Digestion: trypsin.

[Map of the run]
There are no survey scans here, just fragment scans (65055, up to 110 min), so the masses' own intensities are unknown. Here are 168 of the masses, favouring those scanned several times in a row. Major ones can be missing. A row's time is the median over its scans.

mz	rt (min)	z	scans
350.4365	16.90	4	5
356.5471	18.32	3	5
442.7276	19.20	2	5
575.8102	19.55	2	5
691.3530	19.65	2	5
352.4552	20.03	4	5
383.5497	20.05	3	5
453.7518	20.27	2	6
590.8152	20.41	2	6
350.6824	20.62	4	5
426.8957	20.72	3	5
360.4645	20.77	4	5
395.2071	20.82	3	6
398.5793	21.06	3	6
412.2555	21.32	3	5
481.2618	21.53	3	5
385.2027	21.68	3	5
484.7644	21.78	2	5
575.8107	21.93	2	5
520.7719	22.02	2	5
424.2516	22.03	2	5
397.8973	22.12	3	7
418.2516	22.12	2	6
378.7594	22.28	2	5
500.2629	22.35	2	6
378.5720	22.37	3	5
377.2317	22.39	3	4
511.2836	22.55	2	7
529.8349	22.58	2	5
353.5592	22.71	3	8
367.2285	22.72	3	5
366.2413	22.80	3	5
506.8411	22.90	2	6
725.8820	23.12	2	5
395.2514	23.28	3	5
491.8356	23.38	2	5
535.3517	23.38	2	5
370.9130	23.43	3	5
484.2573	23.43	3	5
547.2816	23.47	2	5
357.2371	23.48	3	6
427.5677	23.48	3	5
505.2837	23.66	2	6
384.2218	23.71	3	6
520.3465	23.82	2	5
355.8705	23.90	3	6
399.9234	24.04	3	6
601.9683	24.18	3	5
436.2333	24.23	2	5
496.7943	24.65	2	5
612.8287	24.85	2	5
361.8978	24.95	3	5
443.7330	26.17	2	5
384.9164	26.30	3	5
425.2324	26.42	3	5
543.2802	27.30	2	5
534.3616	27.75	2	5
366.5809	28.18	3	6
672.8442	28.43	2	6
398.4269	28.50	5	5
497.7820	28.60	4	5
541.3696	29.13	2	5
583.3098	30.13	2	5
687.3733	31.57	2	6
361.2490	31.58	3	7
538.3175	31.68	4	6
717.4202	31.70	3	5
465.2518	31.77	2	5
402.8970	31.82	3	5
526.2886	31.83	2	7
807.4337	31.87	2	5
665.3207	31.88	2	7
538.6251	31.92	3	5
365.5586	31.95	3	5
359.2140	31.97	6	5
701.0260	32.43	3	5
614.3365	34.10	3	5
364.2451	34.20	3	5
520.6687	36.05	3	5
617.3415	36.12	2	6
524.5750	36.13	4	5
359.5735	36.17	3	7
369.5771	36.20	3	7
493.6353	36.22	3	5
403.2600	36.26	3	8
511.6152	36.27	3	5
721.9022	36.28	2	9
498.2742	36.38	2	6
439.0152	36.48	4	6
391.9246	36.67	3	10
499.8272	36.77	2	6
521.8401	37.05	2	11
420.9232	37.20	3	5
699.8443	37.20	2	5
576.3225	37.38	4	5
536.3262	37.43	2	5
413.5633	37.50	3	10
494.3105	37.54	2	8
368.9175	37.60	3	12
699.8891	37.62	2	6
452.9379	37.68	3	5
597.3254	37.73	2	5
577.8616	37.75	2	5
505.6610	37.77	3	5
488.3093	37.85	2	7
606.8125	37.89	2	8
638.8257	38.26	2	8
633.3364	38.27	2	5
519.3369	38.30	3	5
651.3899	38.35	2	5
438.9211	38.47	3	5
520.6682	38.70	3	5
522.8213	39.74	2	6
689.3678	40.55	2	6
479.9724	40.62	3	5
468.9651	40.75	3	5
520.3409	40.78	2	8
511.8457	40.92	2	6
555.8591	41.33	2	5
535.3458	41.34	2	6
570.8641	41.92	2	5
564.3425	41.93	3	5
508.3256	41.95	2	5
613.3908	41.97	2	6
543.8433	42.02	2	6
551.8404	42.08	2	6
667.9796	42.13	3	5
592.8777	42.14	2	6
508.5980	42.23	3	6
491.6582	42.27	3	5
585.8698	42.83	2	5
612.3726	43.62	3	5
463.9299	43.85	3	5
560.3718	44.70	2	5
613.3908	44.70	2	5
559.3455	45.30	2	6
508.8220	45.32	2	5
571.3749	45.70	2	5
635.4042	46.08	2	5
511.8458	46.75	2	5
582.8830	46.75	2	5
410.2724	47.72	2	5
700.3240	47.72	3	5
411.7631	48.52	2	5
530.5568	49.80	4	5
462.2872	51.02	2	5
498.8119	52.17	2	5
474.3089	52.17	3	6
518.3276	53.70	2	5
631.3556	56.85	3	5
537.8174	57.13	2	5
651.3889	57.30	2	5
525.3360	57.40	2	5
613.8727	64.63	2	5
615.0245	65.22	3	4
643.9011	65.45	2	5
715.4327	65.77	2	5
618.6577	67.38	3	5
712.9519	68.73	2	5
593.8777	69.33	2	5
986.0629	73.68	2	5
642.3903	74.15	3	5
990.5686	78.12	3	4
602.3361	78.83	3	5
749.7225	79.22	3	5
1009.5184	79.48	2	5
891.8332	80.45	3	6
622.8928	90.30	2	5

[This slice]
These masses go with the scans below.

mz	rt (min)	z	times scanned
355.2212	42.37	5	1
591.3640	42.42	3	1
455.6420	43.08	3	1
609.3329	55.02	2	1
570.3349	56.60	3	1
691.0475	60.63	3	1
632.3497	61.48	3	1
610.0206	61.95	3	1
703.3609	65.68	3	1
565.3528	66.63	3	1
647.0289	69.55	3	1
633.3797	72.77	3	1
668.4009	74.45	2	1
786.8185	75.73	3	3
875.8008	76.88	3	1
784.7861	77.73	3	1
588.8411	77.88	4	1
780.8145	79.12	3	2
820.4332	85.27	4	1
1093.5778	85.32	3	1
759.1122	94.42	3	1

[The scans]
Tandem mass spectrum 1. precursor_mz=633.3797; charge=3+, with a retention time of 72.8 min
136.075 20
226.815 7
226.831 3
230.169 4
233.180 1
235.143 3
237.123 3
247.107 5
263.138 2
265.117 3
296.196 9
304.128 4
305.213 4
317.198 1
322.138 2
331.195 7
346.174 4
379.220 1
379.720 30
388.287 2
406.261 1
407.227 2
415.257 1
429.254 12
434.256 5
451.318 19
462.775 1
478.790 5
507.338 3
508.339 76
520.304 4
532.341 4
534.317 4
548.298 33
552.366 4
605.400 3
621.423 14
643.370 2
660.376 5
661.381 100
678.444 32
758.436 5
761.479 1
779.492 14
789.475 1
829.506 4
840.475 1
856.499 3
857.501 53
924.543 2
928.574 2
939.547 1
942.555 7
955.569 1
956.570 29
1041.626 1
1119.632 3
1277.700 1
Best candidate: [TMTpro]-ENIPVVYTGIGK[TMTpro], probability 99%
Peaks accounted for: 451.318 [y1 +K[TMTpro]], 508.339 [y2 +G], 621.423 [y3 +I], 678.444 [y4 +G], 779.492 [y5 +T], 942.555 [y6 +Y], 1041.626 [y7 +V], 434.256 [b1 +[TMTpro]-E], 548.298 [b2 +N], 661.381 [b3 +I], 758.436 [b4 +P], 857.501 [b5 +V], 956.570 [b6 +V], 1119.632 [b7 +Y], 1277.700 [b9 +TG], 761.479 [y5-H2O], 924.543 [y6-H2O], 462.775 [y6-H2O++], 643.370 [b3-H2O], 840.475 [b5-NH3], 939.547 [b6-NH3], 406.261 [a1], 520.304 [a2], 829.506 [a5], 928.574 [a6], 235.143 [internal VY-CO], 237.123 [internal YT-CO], 247.107 [internal YT-H2O], 263.138 [internal VY], 265.117 [internal YT], 296.196 [internal PVV], 304.128 [internal YTG-H2O], 322.138 [internal YTG], 136.075 [immonium Y], 305.213 [tag ion]

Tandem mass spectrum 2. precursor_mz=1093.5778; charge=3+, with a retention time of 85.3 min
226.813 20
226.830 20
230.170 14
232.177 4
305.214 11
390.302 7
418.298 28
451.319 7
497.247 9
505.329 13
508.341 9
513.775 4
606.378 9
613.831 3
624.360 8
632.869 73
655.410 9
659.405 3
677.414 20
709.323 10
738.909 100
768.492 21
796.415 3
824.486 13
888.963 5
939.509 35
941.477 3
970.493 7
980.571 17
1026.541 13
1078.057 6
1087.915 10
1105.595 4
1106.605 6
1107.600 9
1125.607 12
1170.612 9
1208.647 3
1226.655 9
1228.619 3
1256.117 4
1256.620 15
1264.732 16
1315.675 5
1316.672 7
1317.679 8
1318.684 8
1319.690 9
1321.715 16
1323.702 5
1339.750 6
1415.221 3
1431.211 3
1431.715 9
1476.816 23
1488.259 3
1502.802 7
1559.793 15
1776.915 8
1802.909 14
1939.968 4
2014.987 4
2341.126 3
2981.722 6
Best candidate: [TMTpro]-LSTAFDSVTLYGQDPDQRPDIFGK[TMTpro], probability 99%
Peaks accounted for: 451.319 [y1 +K[TMTpro]], 508.341 [y2 +G], 655.410 [y3 +F], 768.492 [y4 +I], 980.571 [y6 +PD], 1264.732 [y8 +QR], 632.869 [y8++], 1476.816 [y10 +PD], 738.909 [y10++], 796.415 [y11++ +D], 1776.915 [y13 +GQ], 888.963 [y13++], 1939.968 [y14 +Y], 970.493 [y14++], 1170.612 [y18++], 1431.211 [y23++], 418.298 [b1 +[TMTpro]-L], 505.329 [b2 +S], 606.378 [b3 +T], 677.414 [b4 +A], 824.486 [b5 +F], 939.509 [b6 +D], 1026.541 [b7 +S], 1125.607 [b8 +V], 1226.655 [b9 +T], 1339.750 [b10 +L], 1502.802 [b11 +Y], 1802.909 [b14 +GQD], 2014.987 [b16 +PD], 1256.117 [b20++], 624.360 [y8-NH3++], 659.405 [b4-H2O], 1107.600 [b8-H2O], 1208.647 [b9-H2O], 390.302 [a1], 497.247 [internal PDQR], 709.323 [internal PDQRPD], 305.214 [tag ion], 1431.715 [y23++ iso1]

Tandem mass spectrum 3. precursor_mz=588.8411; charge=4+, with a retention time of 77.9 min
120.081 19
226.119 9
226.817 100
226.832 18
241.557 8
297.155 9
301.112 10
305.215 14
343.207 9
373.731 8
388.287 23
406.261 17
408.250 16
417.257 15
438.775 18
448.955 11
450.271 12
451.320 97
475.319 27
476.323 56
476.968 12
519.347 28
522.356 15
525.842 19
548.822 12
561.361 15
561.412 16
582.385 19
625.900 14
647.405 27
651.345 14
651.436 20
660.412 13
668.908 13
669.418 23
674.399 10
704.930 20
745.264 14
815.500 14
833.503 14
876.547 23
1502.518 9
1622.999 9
Best candidate: [TMTpro]-TIQVSMVQGDIPQSLK[TMTpro], probability 90%
Peaks accounted for: 451.320 [y1 +K[TMTpro]], 651.436 [y3 +SL], 876.547 [y5 +PQ], 438.775 [y5++], 406.261 [b1 +[TMTpro]-T], 519.347 [b2 +I], 647.405 [b3 +Q], 833.503 [b5 +VS], 815.500 [b5-H2O], 301.112 [internal QGD], 305.215 [tag ion]

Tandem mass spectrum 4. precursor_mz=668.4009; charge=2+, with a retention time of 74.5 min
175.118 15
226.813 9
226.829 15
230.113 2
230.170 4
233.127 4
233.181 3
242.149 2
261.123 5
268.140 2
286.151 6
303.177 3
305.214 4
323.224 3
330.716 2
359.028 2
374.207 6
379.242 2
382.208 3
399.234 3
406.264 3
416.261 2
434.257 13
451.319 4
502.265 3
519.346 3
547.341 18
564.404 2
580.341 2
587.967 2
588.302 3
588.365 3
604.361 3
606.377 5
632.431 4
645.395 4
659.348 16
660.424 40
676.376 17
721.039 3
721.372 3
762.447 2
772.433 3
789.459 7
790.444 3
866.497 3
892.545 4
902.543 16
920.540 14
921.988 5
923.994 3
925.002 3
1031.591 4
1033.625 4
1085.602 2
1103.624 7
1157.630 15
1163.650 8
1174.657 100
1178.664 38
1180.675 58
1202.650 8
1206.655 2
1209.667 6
Best candidate: [TMTpro]-ELLPYLQR, probability 99%
Peaks accounted for: 175.118 [y1 +R], 303.177 [y2 +Q], 416.261 [y3 +L], 676.376 [y5 +PY], 789.459 [y6 +L], 902.543 [y7 +L], 434.257 [b1 +[TMTpro]-E], 547.341 [b2 +L], 660.424 [b3 +L], 920.540 [b5 +PY], 1033.625 [b6 +L], 286.151 [y2-NH3], 399.234 [y3-NH3], 659.348 [y5-NH3], 772.433 [y6-NH3], 406.264 [a1], 519.346 [a2], 632.431 [a3], 892.545 [a5], 374.207 [internal LPY], 502.265 [internal PYLQ], 305.214 [tag ion]

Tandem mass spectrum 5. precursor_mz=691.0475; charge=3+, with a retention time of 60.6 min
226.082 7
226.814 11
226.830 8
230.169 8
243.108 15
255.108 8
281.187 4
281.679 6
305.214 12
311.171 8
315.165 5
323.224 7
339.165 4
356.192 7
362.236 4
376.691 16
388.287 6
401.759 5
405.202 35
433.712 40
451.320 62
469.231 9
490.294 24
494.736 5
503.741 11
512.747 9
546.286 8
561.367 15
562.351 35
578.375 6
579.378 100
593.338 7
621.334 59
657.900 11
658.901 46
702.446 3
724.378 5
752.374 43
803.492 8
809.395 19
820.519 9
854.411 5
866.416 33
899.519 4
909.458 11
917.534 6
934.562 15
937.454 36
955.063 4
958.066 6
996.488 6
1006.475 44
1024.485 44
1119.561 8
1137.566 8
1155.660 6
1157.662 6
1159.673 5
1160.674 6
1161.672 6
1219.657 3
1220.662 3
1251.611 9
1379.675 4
Best candidate: [TMTpro]-GQMMGGASINQIQK[TMTpro], probability 99%
Peaks accounted for: 451.320 [y1 +K[TMTpro]], 579.378 [y2 +Q], 820.519 [y4 +QI], 934.562 [y5 +N], 362.236 [b1 +[TMTpro]-G], 490.294 [b2 +Q], 621.334 [b3 +M], 752.374 [b4 +M], 809.395 [b5 +G], 866.416 [b6 +G], 937.454 [b7 +A], 1024.485 [b8 +S], 1137.566 [b9 +I], 1251.611 [b10 +N], 1379.675 [b11 +Q], 561.367 [y2-H2O], 562.351 [y2-NH3], 281.679 [y2-NH3++], 803.492 [y4-NH3], 917.534 [y5-NH3], 1006.475 [b8-H2O], 1119.561 [b9-H2O], 593.338 [a3], 724.378 [a4], 909.458 [a7], 996.488 [a8], 243.108 [internal NQ], 315.165 [internal SIN], 356.192 [internal INQ], 305.214 [tag ion]

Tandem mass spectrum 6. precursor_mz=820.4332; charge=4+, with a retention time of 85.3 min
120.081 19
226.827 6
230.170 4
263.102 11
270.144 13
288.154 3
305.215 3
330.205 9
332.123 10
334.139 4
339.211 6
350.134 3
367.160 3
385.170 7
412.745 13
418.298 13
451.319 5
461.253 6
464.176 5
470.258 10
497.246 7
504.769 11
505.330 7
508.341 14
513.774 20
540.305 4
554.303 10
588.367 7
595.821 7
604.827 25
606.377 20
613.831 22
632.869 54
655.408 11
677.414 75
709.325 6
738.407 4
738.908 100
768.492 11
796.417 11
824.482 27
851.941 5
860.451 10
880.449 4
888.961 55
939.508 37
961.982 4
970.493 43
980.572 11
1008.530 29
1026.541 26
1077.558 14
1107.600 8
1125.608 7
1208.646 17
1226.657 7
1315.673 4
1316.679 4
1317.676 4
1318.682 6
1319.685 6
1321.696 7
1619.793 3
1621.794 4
The same neutral mass as scan 2, in a different charge state and at about the same time. The peaks in common include that scan's y3, y4, y6, y8++, y10++, y11++, y13++ and y14++.
Best candidate: [TMTpro]-LSTAFDSVTLYGQDPDQRPDIFGK[TMTpro], probability 99%
Peaks accounted for: 451.319 [y1 +K[TMTpro]], 508.341 [y2 +G], 655.408 [y3 +F], 768.492 [y4 +I], 980.572 [y6 +PD], 632.869 [y8++ +QR], 738.908 [y10++ +PD], 796.417 [y11++ +D], 860.451 [y12++ +Q], 888.961 [y13++ +G], 970.493 [y14++ +Y], 1077.558 [y16++ +TL], 418.298 [b1 +[TMTpro]-L], 505.330 [b2 +S], 606.377 [b3 +T], 677.414 [b4 +A], 824.482 [b5 +F], 939.508 [b6 +D], 1026.541 [b7 +S], 1125.608 [b8 +V], 1226.657 [b9 +T], 851.941 [y12-NH3++], 880.449 [y13-NH3++], 961.982 [y14-NH3++], 588.367 [b3-H2O], 1008.530 [b7-H2O], 1107.600 [b8-H2O], 1208.646 [b9-H2O], 263.102 [internal FD], 270.144 [internal SVT-H2O], 288.154 [internal SVT], 332.123 [internal FDS-H2O], 334.139 [internal AFD], 350.134 [internal FDS], 464.176 [internal YGQD], 497.246 [internal PDQR], 709.325 [internal PDQRPD], 120.081 [immonium F], 305.215 [tag ion]

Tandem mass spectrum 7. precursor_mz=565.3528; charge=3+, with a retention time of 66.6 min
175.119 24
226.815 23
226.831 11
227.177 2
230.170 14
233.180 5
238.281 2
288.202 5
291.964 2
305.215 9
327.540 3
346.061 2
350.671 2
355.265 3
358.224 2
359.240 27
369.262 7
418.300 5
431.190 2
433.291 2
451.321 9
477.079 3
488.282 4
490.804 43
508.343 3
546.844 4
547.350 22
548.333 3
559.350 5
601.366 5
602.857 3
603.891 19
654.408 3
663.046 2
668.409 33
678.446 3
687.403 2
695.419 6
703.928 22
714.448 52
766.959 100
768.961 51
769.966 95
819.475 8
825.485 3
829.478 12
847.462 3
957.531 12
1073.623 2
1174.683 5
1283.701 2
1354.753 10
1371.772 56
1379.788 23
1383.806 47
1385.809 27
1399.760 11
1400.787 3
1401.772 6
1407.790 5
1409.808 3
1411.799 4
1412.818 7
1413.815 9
Best candidate: [TMTpro]-K[TMTpro]QDILEAIR, probability 99%
Peaks accounted for: 175.119 [y1 +R], 288.202 [y2 +I], 359.240 [y3 +A], 488.282 [y4 +E], 601.366 [y5 +L], 714.448 [y6 +I], 829.478 [y7 +D], 957.531 [y8 +Q], 369.262 [b1++ +[TMTpro]-K[TMTpro]], 433.291 [b2++ +Q], 490.804 [b3++ +D], 547.350 [b4++ +I], 603.891 [b5++ +L], 668.409 [b6++ +E], 703.928 [b7++ +A], 695.419 [b7-NH3++], 559.350 [precursor-H2O+++], 305.215 [tag ion]

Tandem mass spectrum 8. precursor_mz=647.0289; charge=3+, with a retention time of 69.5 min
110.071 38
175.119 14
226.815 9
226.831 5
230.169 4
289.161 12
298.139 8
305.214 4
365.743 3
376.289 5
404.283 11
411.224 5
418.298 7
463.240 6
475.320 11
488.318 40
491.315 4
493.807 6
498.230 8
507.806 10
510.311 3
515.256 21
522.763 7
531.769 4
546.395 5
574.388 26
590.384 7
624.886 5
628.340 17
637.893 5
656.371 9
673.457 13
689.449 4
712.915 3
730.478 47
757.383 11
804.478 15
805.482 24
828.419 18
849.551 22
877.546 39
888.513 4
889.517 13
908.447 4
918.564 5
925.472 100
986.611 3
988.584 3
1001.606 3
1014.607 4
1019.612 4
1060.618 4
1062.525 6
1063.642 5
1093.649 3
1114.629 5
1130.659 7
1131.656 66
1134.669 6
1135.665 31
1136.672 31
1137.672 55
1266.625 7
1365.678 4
Best candidate: [TMTpro]-LGVVGFHPAELPENR, probability 99%
Peaks accounted for: 175.119 [y1 +R], 289.161 [y2 +N], 515.256 [y4 +PE], 628.340 [y5 +L], 757.383 [y6 +E], 828.419 [y7 +A], 925.472 [y8 +P], 463.240 [y8++], 1062.525 [y9 +H], 531.769 [y9++], 1266.625 [y11 +GF], 1365.678 [y12 +V], 418.298 [b1 +[TMTpro]-L], 475.320 [b2 +G], 574.388 [b3 +V], 673.457 [b4 +V], 730.478 [b5 +G], 877.546 [b6 +F], 1014.607 [b7 +H], 507.806 [b7++], 656.371 [b10++ +PAE], 712.915 [b11++ +L], 498.230 [y4-NH3], 908.447 [y8-NH3], 522.763 [y9-H2O++], 1093.649 [b8-H2O], 546.395 [a3], 849.551 [a6], 986.611 [a7], 298.139 [internal PAE], 411.224 [internal PAEL], 110.071 [immonium H], 305.214 [tag ion]

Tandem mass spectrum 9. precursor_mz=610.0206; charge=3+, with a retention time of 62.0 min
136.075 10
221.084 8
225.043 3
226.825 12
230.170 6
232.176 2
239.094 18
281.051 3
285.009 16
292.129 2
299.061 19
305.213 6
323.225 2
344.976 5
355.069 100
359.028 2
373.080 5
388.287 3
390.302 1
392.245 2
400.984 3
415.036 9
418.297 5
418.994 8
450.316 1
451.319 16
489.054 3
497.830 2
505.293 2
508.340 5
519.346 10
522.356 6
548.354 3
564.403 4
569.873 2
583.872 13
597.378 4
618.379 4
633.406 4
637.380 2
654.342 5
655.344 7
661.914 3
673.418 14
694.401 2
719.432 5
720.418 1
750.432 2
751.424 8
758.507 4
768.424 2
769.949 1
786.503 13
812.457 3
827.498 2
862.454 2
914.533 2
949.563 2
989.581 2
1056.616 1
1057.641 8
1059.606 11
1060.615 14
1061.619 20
Best candidate: [TMTpro]-LTPGIYQGGN[Deamidated]AK[TMTpro], probability 99%
Peaks accounted for: 451.319 [y1 +K[TMTpro]], 522.356 [y2 +A], 637.380 [y3 +N[Deamidated]], 694.401 [y4 +G], 751.424 [y5 +G], 418.297 [b1 +[TMTpro]-L], 519.346 [b2 +T], 673.418 [b4 +PG], 786.503 [b5 +I], 949.563 [b6 +Y], 862.454 [y6-NH3], 1059.606 [b7-H2O], 390.302 [a1], 758.507 [a5], 136.075 [immonium Y], 305.213 [tag ion], 1060.615 [b7-H2O iso1]

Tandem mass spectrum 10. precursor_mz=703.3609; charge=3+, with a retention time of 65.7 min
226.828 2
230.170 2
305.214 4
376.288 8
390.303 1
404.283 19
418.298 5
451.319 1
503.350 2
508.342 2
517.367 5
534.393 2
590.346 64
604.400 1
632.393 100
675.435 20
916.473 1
Best candidate: [TMTpro]-TTFFDNGFNDHGK[TMTpro], probability 85%
Peaks accounted for: 451.319 [y1 +K[TMTpro]], 508.342 [y2 +G], 916.473 [b5], 305.214 [tag ion]

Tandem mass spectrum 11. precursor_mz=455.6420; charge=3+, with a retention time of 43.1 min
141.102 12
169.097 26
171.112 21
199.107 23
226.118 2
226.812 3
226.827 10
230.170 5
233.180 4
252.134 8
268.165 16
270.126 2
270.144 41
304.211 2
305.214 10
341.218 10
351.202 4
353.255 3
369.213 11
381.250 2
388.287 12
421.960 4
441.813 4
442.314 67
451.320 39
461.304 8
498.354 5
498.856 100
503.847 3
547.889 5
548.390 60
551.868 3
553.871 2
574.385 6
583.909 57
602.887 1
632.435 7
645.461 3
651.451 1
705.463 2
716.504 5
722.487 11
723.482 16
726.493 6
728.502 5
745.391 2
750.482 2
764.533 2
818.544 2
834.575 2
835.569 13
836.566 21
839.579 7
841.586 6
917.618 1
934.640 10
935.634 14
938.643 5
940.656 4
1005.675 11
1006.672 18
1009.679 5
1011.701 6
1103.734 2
Best candidate: TPAVIK[TMTpro]K[TMTpro], probability 99%
Peaks accounted for: 451.320 [y1 +K[TMTpro]], 442.314 [y2++ +K[TMTpro]], 498.856 [y3++ +I], 548.390 [y4++ +V], 583.909 [y5++ +A], 632.435 [y6++ +P], 421.960 [y6+++], 199.107 [b2 +TP], 270.144 [b3 +A], 369.213 [b4 +V], 252.134 [b3-H2O], 351.202 [b4-H2O], 171.112 [a2], 341.218 [a4], 141.102 [internal PA-CO], 169.097 [internal PA], 268.165 [internal PAV], 381.250 [internal PAVI], 645.461 [internal VIK[TMTpro]], 305.214 [tag ion]

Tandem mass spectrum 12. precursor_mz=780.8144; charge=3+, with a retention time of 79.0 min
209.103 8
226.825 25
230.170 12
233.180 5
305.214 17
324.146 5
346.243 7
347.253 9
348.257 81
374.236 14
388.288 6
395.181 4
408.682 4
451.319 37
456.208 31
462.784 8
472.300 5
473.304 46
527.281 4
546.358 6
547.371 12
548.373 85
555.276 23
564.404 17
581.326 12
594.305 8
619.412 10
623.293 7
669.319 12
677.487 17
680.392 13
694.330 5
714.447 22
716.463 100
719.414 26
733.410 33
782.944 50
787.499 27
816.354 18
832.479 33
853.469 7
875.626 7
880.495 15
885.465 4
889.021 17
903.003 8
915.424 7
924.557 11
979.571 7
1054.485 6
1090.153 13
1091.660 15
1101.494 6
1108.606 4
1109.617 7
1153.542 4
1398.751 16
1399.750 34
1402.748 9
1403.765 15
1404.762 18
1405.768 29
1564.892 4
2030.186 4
Best candidate: [TMTpro]-SSDK[TMTpro]TAN[Ammonia-loss]GIVVLIK[TMTpro], probability 35%
Peaks accounted for: 451.319 [y1 +K[TMTpro]], 564.404 [y2 +I], 677.487 [y3 +L], 875.626 [y5 +VV], 594.305 [b3 +[TMTpro]-SSD], 733.410 [b9++], 1564.892 [b10 +V], 782.944 [b10++], 832.479 [b11++ +V], 889.021 [b12++ +L], 305.214 [tag ion]

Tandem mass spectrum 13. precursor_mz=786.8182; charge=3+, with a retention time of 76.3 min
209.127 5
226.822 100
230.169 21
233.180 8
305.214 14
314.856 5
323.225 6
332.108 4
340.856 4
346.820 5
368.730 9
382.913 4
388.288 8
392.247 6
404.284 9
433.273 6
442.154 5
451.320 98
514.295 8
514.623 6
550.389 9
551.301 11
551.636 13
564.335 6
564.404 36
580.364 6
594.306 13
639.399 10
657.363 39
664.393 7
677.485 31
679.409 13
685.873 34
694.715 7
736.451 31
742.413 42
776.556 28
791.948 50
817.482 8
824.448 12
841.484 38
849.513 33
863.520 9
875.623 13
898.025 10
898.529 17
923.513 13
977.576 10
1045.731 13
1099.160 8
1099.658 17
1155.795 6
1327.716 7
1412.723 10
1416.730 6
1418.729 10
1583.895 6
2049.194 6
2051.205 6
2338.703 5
Best candidate: [TMTpro]-SSDK[TMTpro]TAN[Deamidated]GIVVLIK[TMTpro], probability 98%
Peaks accounted for: 451.320 [y1 +K[TMTpro]], 564.404 [y2 +I], 677.485 [y3 +L], 776.556 [y4 +V], 875.623 [y5 +V], 1045.731 [y7 +GI], 392.247 [b1 +[TMTpro]-S], 594.306 [b3 +SD], 564.335 [b5++ +K[TMTpro]T], 657.363 [b7++ +AN[Deamidated]], 685.873 [b8++ +G], 742.413 [b9++ +I], 791.948 [b10++ +V], 841.484 [b11++ +V], 898.025 [b12++ +L], 305.214 [tag ion], 898.529 [b12++ iso1]

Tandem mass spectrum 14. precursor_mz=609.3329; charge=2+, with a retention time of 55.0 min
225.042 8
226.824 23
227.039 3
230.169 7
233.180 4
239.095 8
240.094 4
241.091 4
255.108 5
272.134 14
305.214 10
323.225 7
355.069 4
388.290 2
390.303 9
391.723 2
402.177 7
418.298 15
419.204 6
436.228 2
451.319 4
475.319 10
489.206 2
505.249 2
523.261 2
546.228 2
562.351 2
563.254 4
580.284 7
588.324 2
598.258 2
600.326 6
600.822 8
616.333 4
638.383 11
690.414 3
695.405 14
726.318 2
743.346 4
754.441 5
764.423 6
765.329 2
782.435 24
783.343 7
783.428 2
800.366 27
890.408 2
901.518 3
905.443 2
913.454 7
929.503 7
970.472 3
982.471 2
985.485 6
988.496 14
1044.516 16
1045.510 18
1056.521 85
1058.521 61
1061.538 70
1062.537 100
Best candidate: [TMTpro]-LGYGSFNR, probability 99%
Peaks accounted for: 436.228 [y3 +FNR], 523.261 [y4 +S], 580.284 [y5 +G], 743.346 [y6 +Y], 800.366 [y7 +G], 418.298 [b1 +[TMTpro]-L], 475.319 [b2 +G], 638.383 [b3 +Y], 695.405 [b4 +G], 782.435 [b5 +S], 929.503 [b6 +F], 272.134 [y2-NH3], 419.204 [y3-NH3], 505.249 [y4-H2O], 563.254 [y5-NH3], 726.318 [y6-NH3], 783.343 [y7-NH3], 764.423 [b5-H2O], 390.303 [a1], 754.441 [a5], 600.326 [precursor-H2O++], 600.822 [precursor-NH3++], 305.214 [tag ion]

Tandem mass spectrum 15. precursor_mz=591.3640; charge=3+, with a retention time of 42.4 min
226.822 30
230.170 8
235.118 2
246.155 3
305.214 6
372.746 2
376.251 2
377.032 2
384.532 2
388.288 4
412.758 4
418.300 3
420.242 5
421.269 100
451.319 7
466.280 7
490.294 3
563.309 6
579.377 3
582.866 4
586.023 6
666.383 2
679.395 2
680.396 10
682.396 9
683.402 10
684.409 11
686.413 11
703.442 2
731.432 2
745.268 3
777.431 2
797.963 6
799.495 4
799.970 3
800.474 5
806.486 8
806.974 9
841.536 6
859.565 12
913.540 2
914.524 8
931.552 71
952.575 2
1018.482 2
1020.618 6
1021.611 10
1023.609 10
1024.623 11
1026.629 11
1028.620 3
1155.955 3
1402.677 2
Best candidate: [TMTpro]-LRELDPHK[TMTpro]R, probability 98%
Peaks accounted for: 372.746 [y3++ +HK[TMTpro]R], 841.536 [y4 +P], 421.269 [y4++], 418.300 [b1 +[TMTpro]-L], 703.442 [b3 +RE], 931.552 [b5 +LD], 466.280 [b5++], 1028.620 [b6 +P], 799.495 [b8++ +HK[TMTpro]], 412.758 [y4-NH3++], 686.413 [b3-NH3], 913.540 [b5-H2O], 914.524 [b5-NH3], 235.118 [internal PH], 305.214 [tag ion]

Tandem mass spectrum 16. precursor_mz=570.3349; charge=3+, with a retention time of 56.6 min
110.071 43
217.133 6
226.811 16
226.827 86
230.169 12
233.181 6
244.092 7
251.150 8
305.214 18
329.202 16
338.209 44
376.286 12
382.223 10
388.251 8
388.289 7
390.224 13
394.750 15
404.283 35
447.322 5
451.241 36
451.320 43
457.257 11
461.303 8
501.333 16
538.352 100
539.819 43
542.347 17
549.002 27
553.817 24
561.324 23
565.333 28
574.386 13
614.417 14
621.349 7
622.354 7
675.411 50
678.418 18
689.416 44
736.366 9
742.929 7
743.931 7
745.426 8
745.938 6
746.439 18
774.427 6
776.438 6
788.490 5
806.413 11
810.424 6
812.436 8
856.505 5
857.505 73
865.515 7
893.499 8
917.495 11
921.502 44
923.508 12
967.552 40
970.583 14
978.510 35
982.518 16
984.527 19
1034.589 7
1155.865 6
Best candidate: [TMTpro]-M[Oxidation]LIQDIHSK[TMTpro], probability 99%
Peaks accounted for: 451.320 [y1 +K[TMTpro]], 538.352 [y2 +S], 675.411 [y3 +H], 338.209 [y3++], 788.490 [y4 +I], 394.750 [y4++], 382.223 [y7+++ +IQD], 565.333 [b2 +[TMTpro]-M[Oxidation]L], 678.418 [b3 +I], 921.502 [b5 +QD], 1034.589 [b6 +I], 329.202 [y3-H2O++], 501.333 [b2-CH4SO], 614.417 [b3-CH4SO], 857.505 [b5-CH4SO], 970.583 [b6-CH4SO], 549.002 [precursor-CH4SO+++], 110.071 [immonium H], 305.214 [tag ion]

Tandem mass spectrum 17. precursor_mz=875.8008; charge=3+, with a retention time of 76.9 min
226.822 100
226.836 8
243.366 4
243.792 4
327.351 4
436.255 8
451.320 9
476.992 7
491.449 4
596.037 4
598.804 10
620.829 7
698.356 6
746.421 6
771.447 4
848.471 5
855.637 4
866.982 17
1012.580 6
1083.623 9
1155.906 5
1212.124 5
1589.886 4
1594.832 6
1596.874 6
Best candidate: [TMTpro]-MPVNTHPDAQFAGAIGAAVIGQR, probability 90%
Peaks accounted for: 771.447 [y8], 1012.580 [y11 +GAI], 1083.623 [y12 +A], 436.255 [b1 +[TMTpro]-M], 746.421 [b4 +PVN], 598.804 [b8++], 698.356 [b10++ +AQ]

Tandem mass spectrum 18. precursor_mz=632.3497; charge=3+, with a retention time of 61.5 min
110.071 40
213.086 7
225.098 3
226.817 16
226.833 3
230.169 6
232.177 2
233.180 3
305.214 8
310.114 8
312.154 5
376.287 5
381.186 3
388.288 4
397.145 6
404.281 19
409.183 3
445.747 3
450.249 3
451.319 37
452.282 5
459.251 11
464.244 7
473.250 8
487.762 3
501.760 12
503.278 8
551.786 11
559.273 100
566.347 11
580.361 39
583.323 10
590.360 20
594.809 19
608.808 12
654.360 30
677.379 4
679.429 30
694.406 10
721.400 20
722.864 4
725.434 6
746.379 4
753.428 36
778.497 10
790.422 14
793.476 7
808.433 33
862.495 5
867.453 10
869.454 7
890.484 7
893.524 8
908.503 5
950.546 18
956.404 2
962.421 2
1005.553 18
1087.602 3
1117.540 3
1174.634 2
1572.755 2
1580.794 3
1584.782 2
Best candidate: [TMTpro]-VWMSHGDVVEK[TMTpro], probability 99%
Peaks accounted for: 451.319 [y1 +K[TMTpro]], 580.361 [y2 +E], 679.429 [y3 +V], 778.497 [y4 +V], 893.524 [y5 +D], 950.546 [y6 +G], 1087.602 [y7 +H], 1174.634 [y8 +S], 746.379 [y10++ +WM], 404.281 [b1 +[TMTpro]-V], 590.360 [b2 +W], 721.400 [b3 +M], 808.433 [b4 +S], 473.250 [b5++ +H], 501.760 [b6++ +G], 1117.540 [b7 +D], 559.273 [b7++], 608.808 [b8++ +V], 722.864 [b10++ +VE], 790.422 [b4-H2O], 464.244 [b5-H2O++], 376.287 [a1], 225.098 [internal SH], 310.114 [internal HGD], 397.145 [internal SHGD], 409.183 [internal HGDV], 110.071 [immonium H], 305.214 [tag ion]

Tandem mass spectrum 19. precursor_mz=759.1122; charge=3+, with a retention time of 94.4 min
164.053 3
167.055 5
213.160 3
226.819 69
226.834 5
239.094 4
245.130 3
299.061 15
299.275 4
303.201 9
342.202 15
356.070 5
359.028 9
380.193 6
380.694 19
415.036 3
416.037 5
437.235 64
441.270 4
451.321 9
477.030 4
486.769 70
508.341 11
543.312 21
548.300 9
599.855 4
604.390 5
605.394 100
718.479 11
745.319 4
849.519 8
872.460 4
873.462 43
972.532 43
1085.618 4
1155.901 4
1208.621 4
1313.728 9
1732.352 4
Best candidate: [TMTpro]-ENPDLVLLDIMLPGK[TMTpro], probability 99%
Peaks accounted for: 451.321 [y1 +K[TMTpro]], 508.341 [y2 +G], 605.394 [y3 +P], 303.201 [y3++], 718.479 [y4 +L], 849.519 [y5 +M], 548.300 [b2 +[TMTpro]-EN], 873.462 [b5 +PDL], 972.532 [b6 +V], 1085.618 [b7 +L], 1313.728 [b9 +LD], 213.160 [internal LV], 245.130 [internal IM], 342.202 [internal LLD], 441.270 [internal DLVL]

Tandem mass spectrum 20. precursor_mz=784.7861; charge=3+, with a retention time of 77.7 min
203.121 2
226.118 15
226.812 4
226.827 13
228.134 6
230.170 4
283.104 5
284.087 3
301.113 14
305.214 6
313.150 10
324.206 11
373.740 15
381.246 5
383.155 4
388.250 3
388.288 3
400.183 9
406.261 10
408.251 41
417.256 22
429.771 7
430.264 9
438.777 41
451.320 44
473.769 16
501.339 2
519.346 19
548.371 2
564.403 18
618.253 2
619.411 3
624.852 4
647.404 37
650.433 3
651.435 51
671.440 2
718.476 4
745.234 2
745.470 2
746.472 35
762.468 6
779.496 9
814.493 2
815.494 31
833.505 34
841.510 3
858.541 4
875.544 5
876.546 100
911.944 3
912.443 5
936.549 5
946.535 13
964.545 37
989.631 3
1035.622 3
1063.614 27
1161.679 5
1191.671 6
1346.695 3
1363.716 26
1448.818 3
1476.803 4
The same neutral mass as scan 3, at another charge and at about the same time. Shared peaks include that scan's b1, b2, b3, b5, y1, y3, y5 and y5++.
Best candidate: [TMTpro]-TIQVSMVQGDIPQSLK[TMTpro], probability 99%
Peaks accounted for: 451.320 [y1 +K[TMTpro]], 564.403 [y2 +L], 651.435 [y3 +S], 779.496 [y4 +Q], 876.546 [y5 +P], 438.777 [y5++], 989.631 [y6 +I], 1161.679 [y8 +GD], 406.261 [b1 +[TMTpro]-T], 519.346 [b2 +I], 647.404 [b3 +Q], 746.472 [b4 +V], 833.505 [b5 +S], 964.545 [b6 +M], 1063.614 [b7 +V], 1191.671 [b8 +Q], 1363.716 [b10 +GD], 1476.803 [b11 +I], 762.468 [y4-NH3], 381.246 [y4-H2O++], 858.541 [y5-H2O], 429.771 [y5-H2O++], 430.264 [y5-NH3++], 501.339 [b2-H2O], 815.494 [b5-H2O], 946.535 [b6-H2O], 1346.695 [b10-NH3], 619.411 [a3], 718.476 [a4], 936.549 [a6], 1035.622 [a7], 1448.818 [a11], 226.118 [internal PQ], 228.134 [internal QV], 301.113 [internal QGD], 313.150 [internal PQS], 400.183 [internal VQGD], 305.214 [tag ion]

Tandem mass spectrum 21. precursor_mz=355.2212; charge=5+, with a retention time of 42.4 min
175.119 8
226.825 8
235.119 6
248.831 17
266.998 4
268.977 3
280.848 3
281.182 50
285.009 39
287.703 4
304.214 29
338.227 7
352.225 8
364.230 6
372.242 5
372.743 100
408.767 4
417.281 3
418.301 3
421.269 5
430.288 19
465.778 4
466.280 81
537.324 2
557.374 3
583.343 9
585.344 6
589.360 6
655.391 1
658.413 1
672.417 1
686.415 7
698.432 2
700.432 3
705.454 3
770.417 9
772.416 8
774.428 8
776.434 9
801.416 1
The same neutral mass as scan 15, at another charge and at about the same time. The peaks in common include scan 15's b1, b5++, y3++ and y4++.
Best candidate: [TMTpro]-LRELDPHK[TMTpro]R, probability 99%
Peaks accounted for: 175.119 [y1 +R], 304.214 [y2++ +K[TMTpro]], 372.743 [y3++ +H], 248.831 [y3+++], 421.269 [y4++ +P], 281.182 [y4+++], 418.301 [b1 +[TMTpro]-L], 287.703 [b2++ +R], 352.225 [b3++ +E], 408.767 [b4++ +L], 466.280 [b5++ +D], 364.230 [y3-NH3++], 557.374 [b2-NH3], 686.415 [b3-NH3], 235.119 [internal PH]

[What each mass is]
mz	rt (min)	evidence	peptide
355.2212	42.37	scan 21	[TMTpro]-LRELDPHK[TMTpro]R
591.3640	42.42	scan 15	[TMTpro]-LRELDPHK[TMTpro]R
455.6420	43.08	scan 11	TPAVIK[TMTpro]K[TMTpro]
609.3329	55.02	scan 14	[TMTpro]-LGYGSFNR
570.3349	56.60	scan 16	[TMTpro]-M[Oxidation]LIQDIHSK[TMTpro]
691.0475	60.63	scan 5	[TMTpro]-GQMMGGASINQIQK[TMTpro]
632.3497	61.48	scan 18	[TMTpro]-VWMSHGDVVEK[TMTpro]
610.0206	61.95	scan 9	[TMTpro]-LTPGIYQGGN[Deamidated]AK[TMTpro]
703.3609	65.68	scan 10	[TMTpro]-TTFFDNGFNDHGK[TMTpro]
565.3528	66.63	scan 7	[TMTpro]-K[TMTpro]QDILEAIR
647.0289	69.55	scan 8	[TMTpro]-LGVVGFHPAELPENR
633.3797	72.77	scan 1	[TMTpro]-ENIPVVYTGIGK[TMTpro]
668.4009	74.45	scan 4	[TMTpro]-ELLPYLQR
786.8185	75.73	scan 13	[TMTpro]-SSDK[TMTpro]TAN[Deamidated]GIVVLIK[TMTpro]
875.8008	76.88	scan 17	[TMTpro]-MPVNTHPDAQFAGAIGAAVIGQR
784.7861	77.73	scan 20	[TMTpro]-TIQVSMVQGDIPQSLK[TMTpro]
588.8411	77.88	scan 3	[TMTpro]-TIQVSMVQGDIPQSLK[TMTpro]
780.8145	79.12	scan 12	[TMTpro]-SSDK[TMTpro]TAN[Ammonia-loss]GIVVLIK[TMTpro] (only a guess)
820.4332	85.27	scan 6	[TMTpro]-LSTAFDSVTLYGQDPDQRPDIFGK[TMTpro]
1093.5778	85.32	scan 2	[TMTpro]-LSTAFDSVTLYGQDPDQRPDIFGK[TMTpro]
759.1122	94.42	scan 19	[TMTpro]-ENPDLVLLDIMLPGK[TMTpro]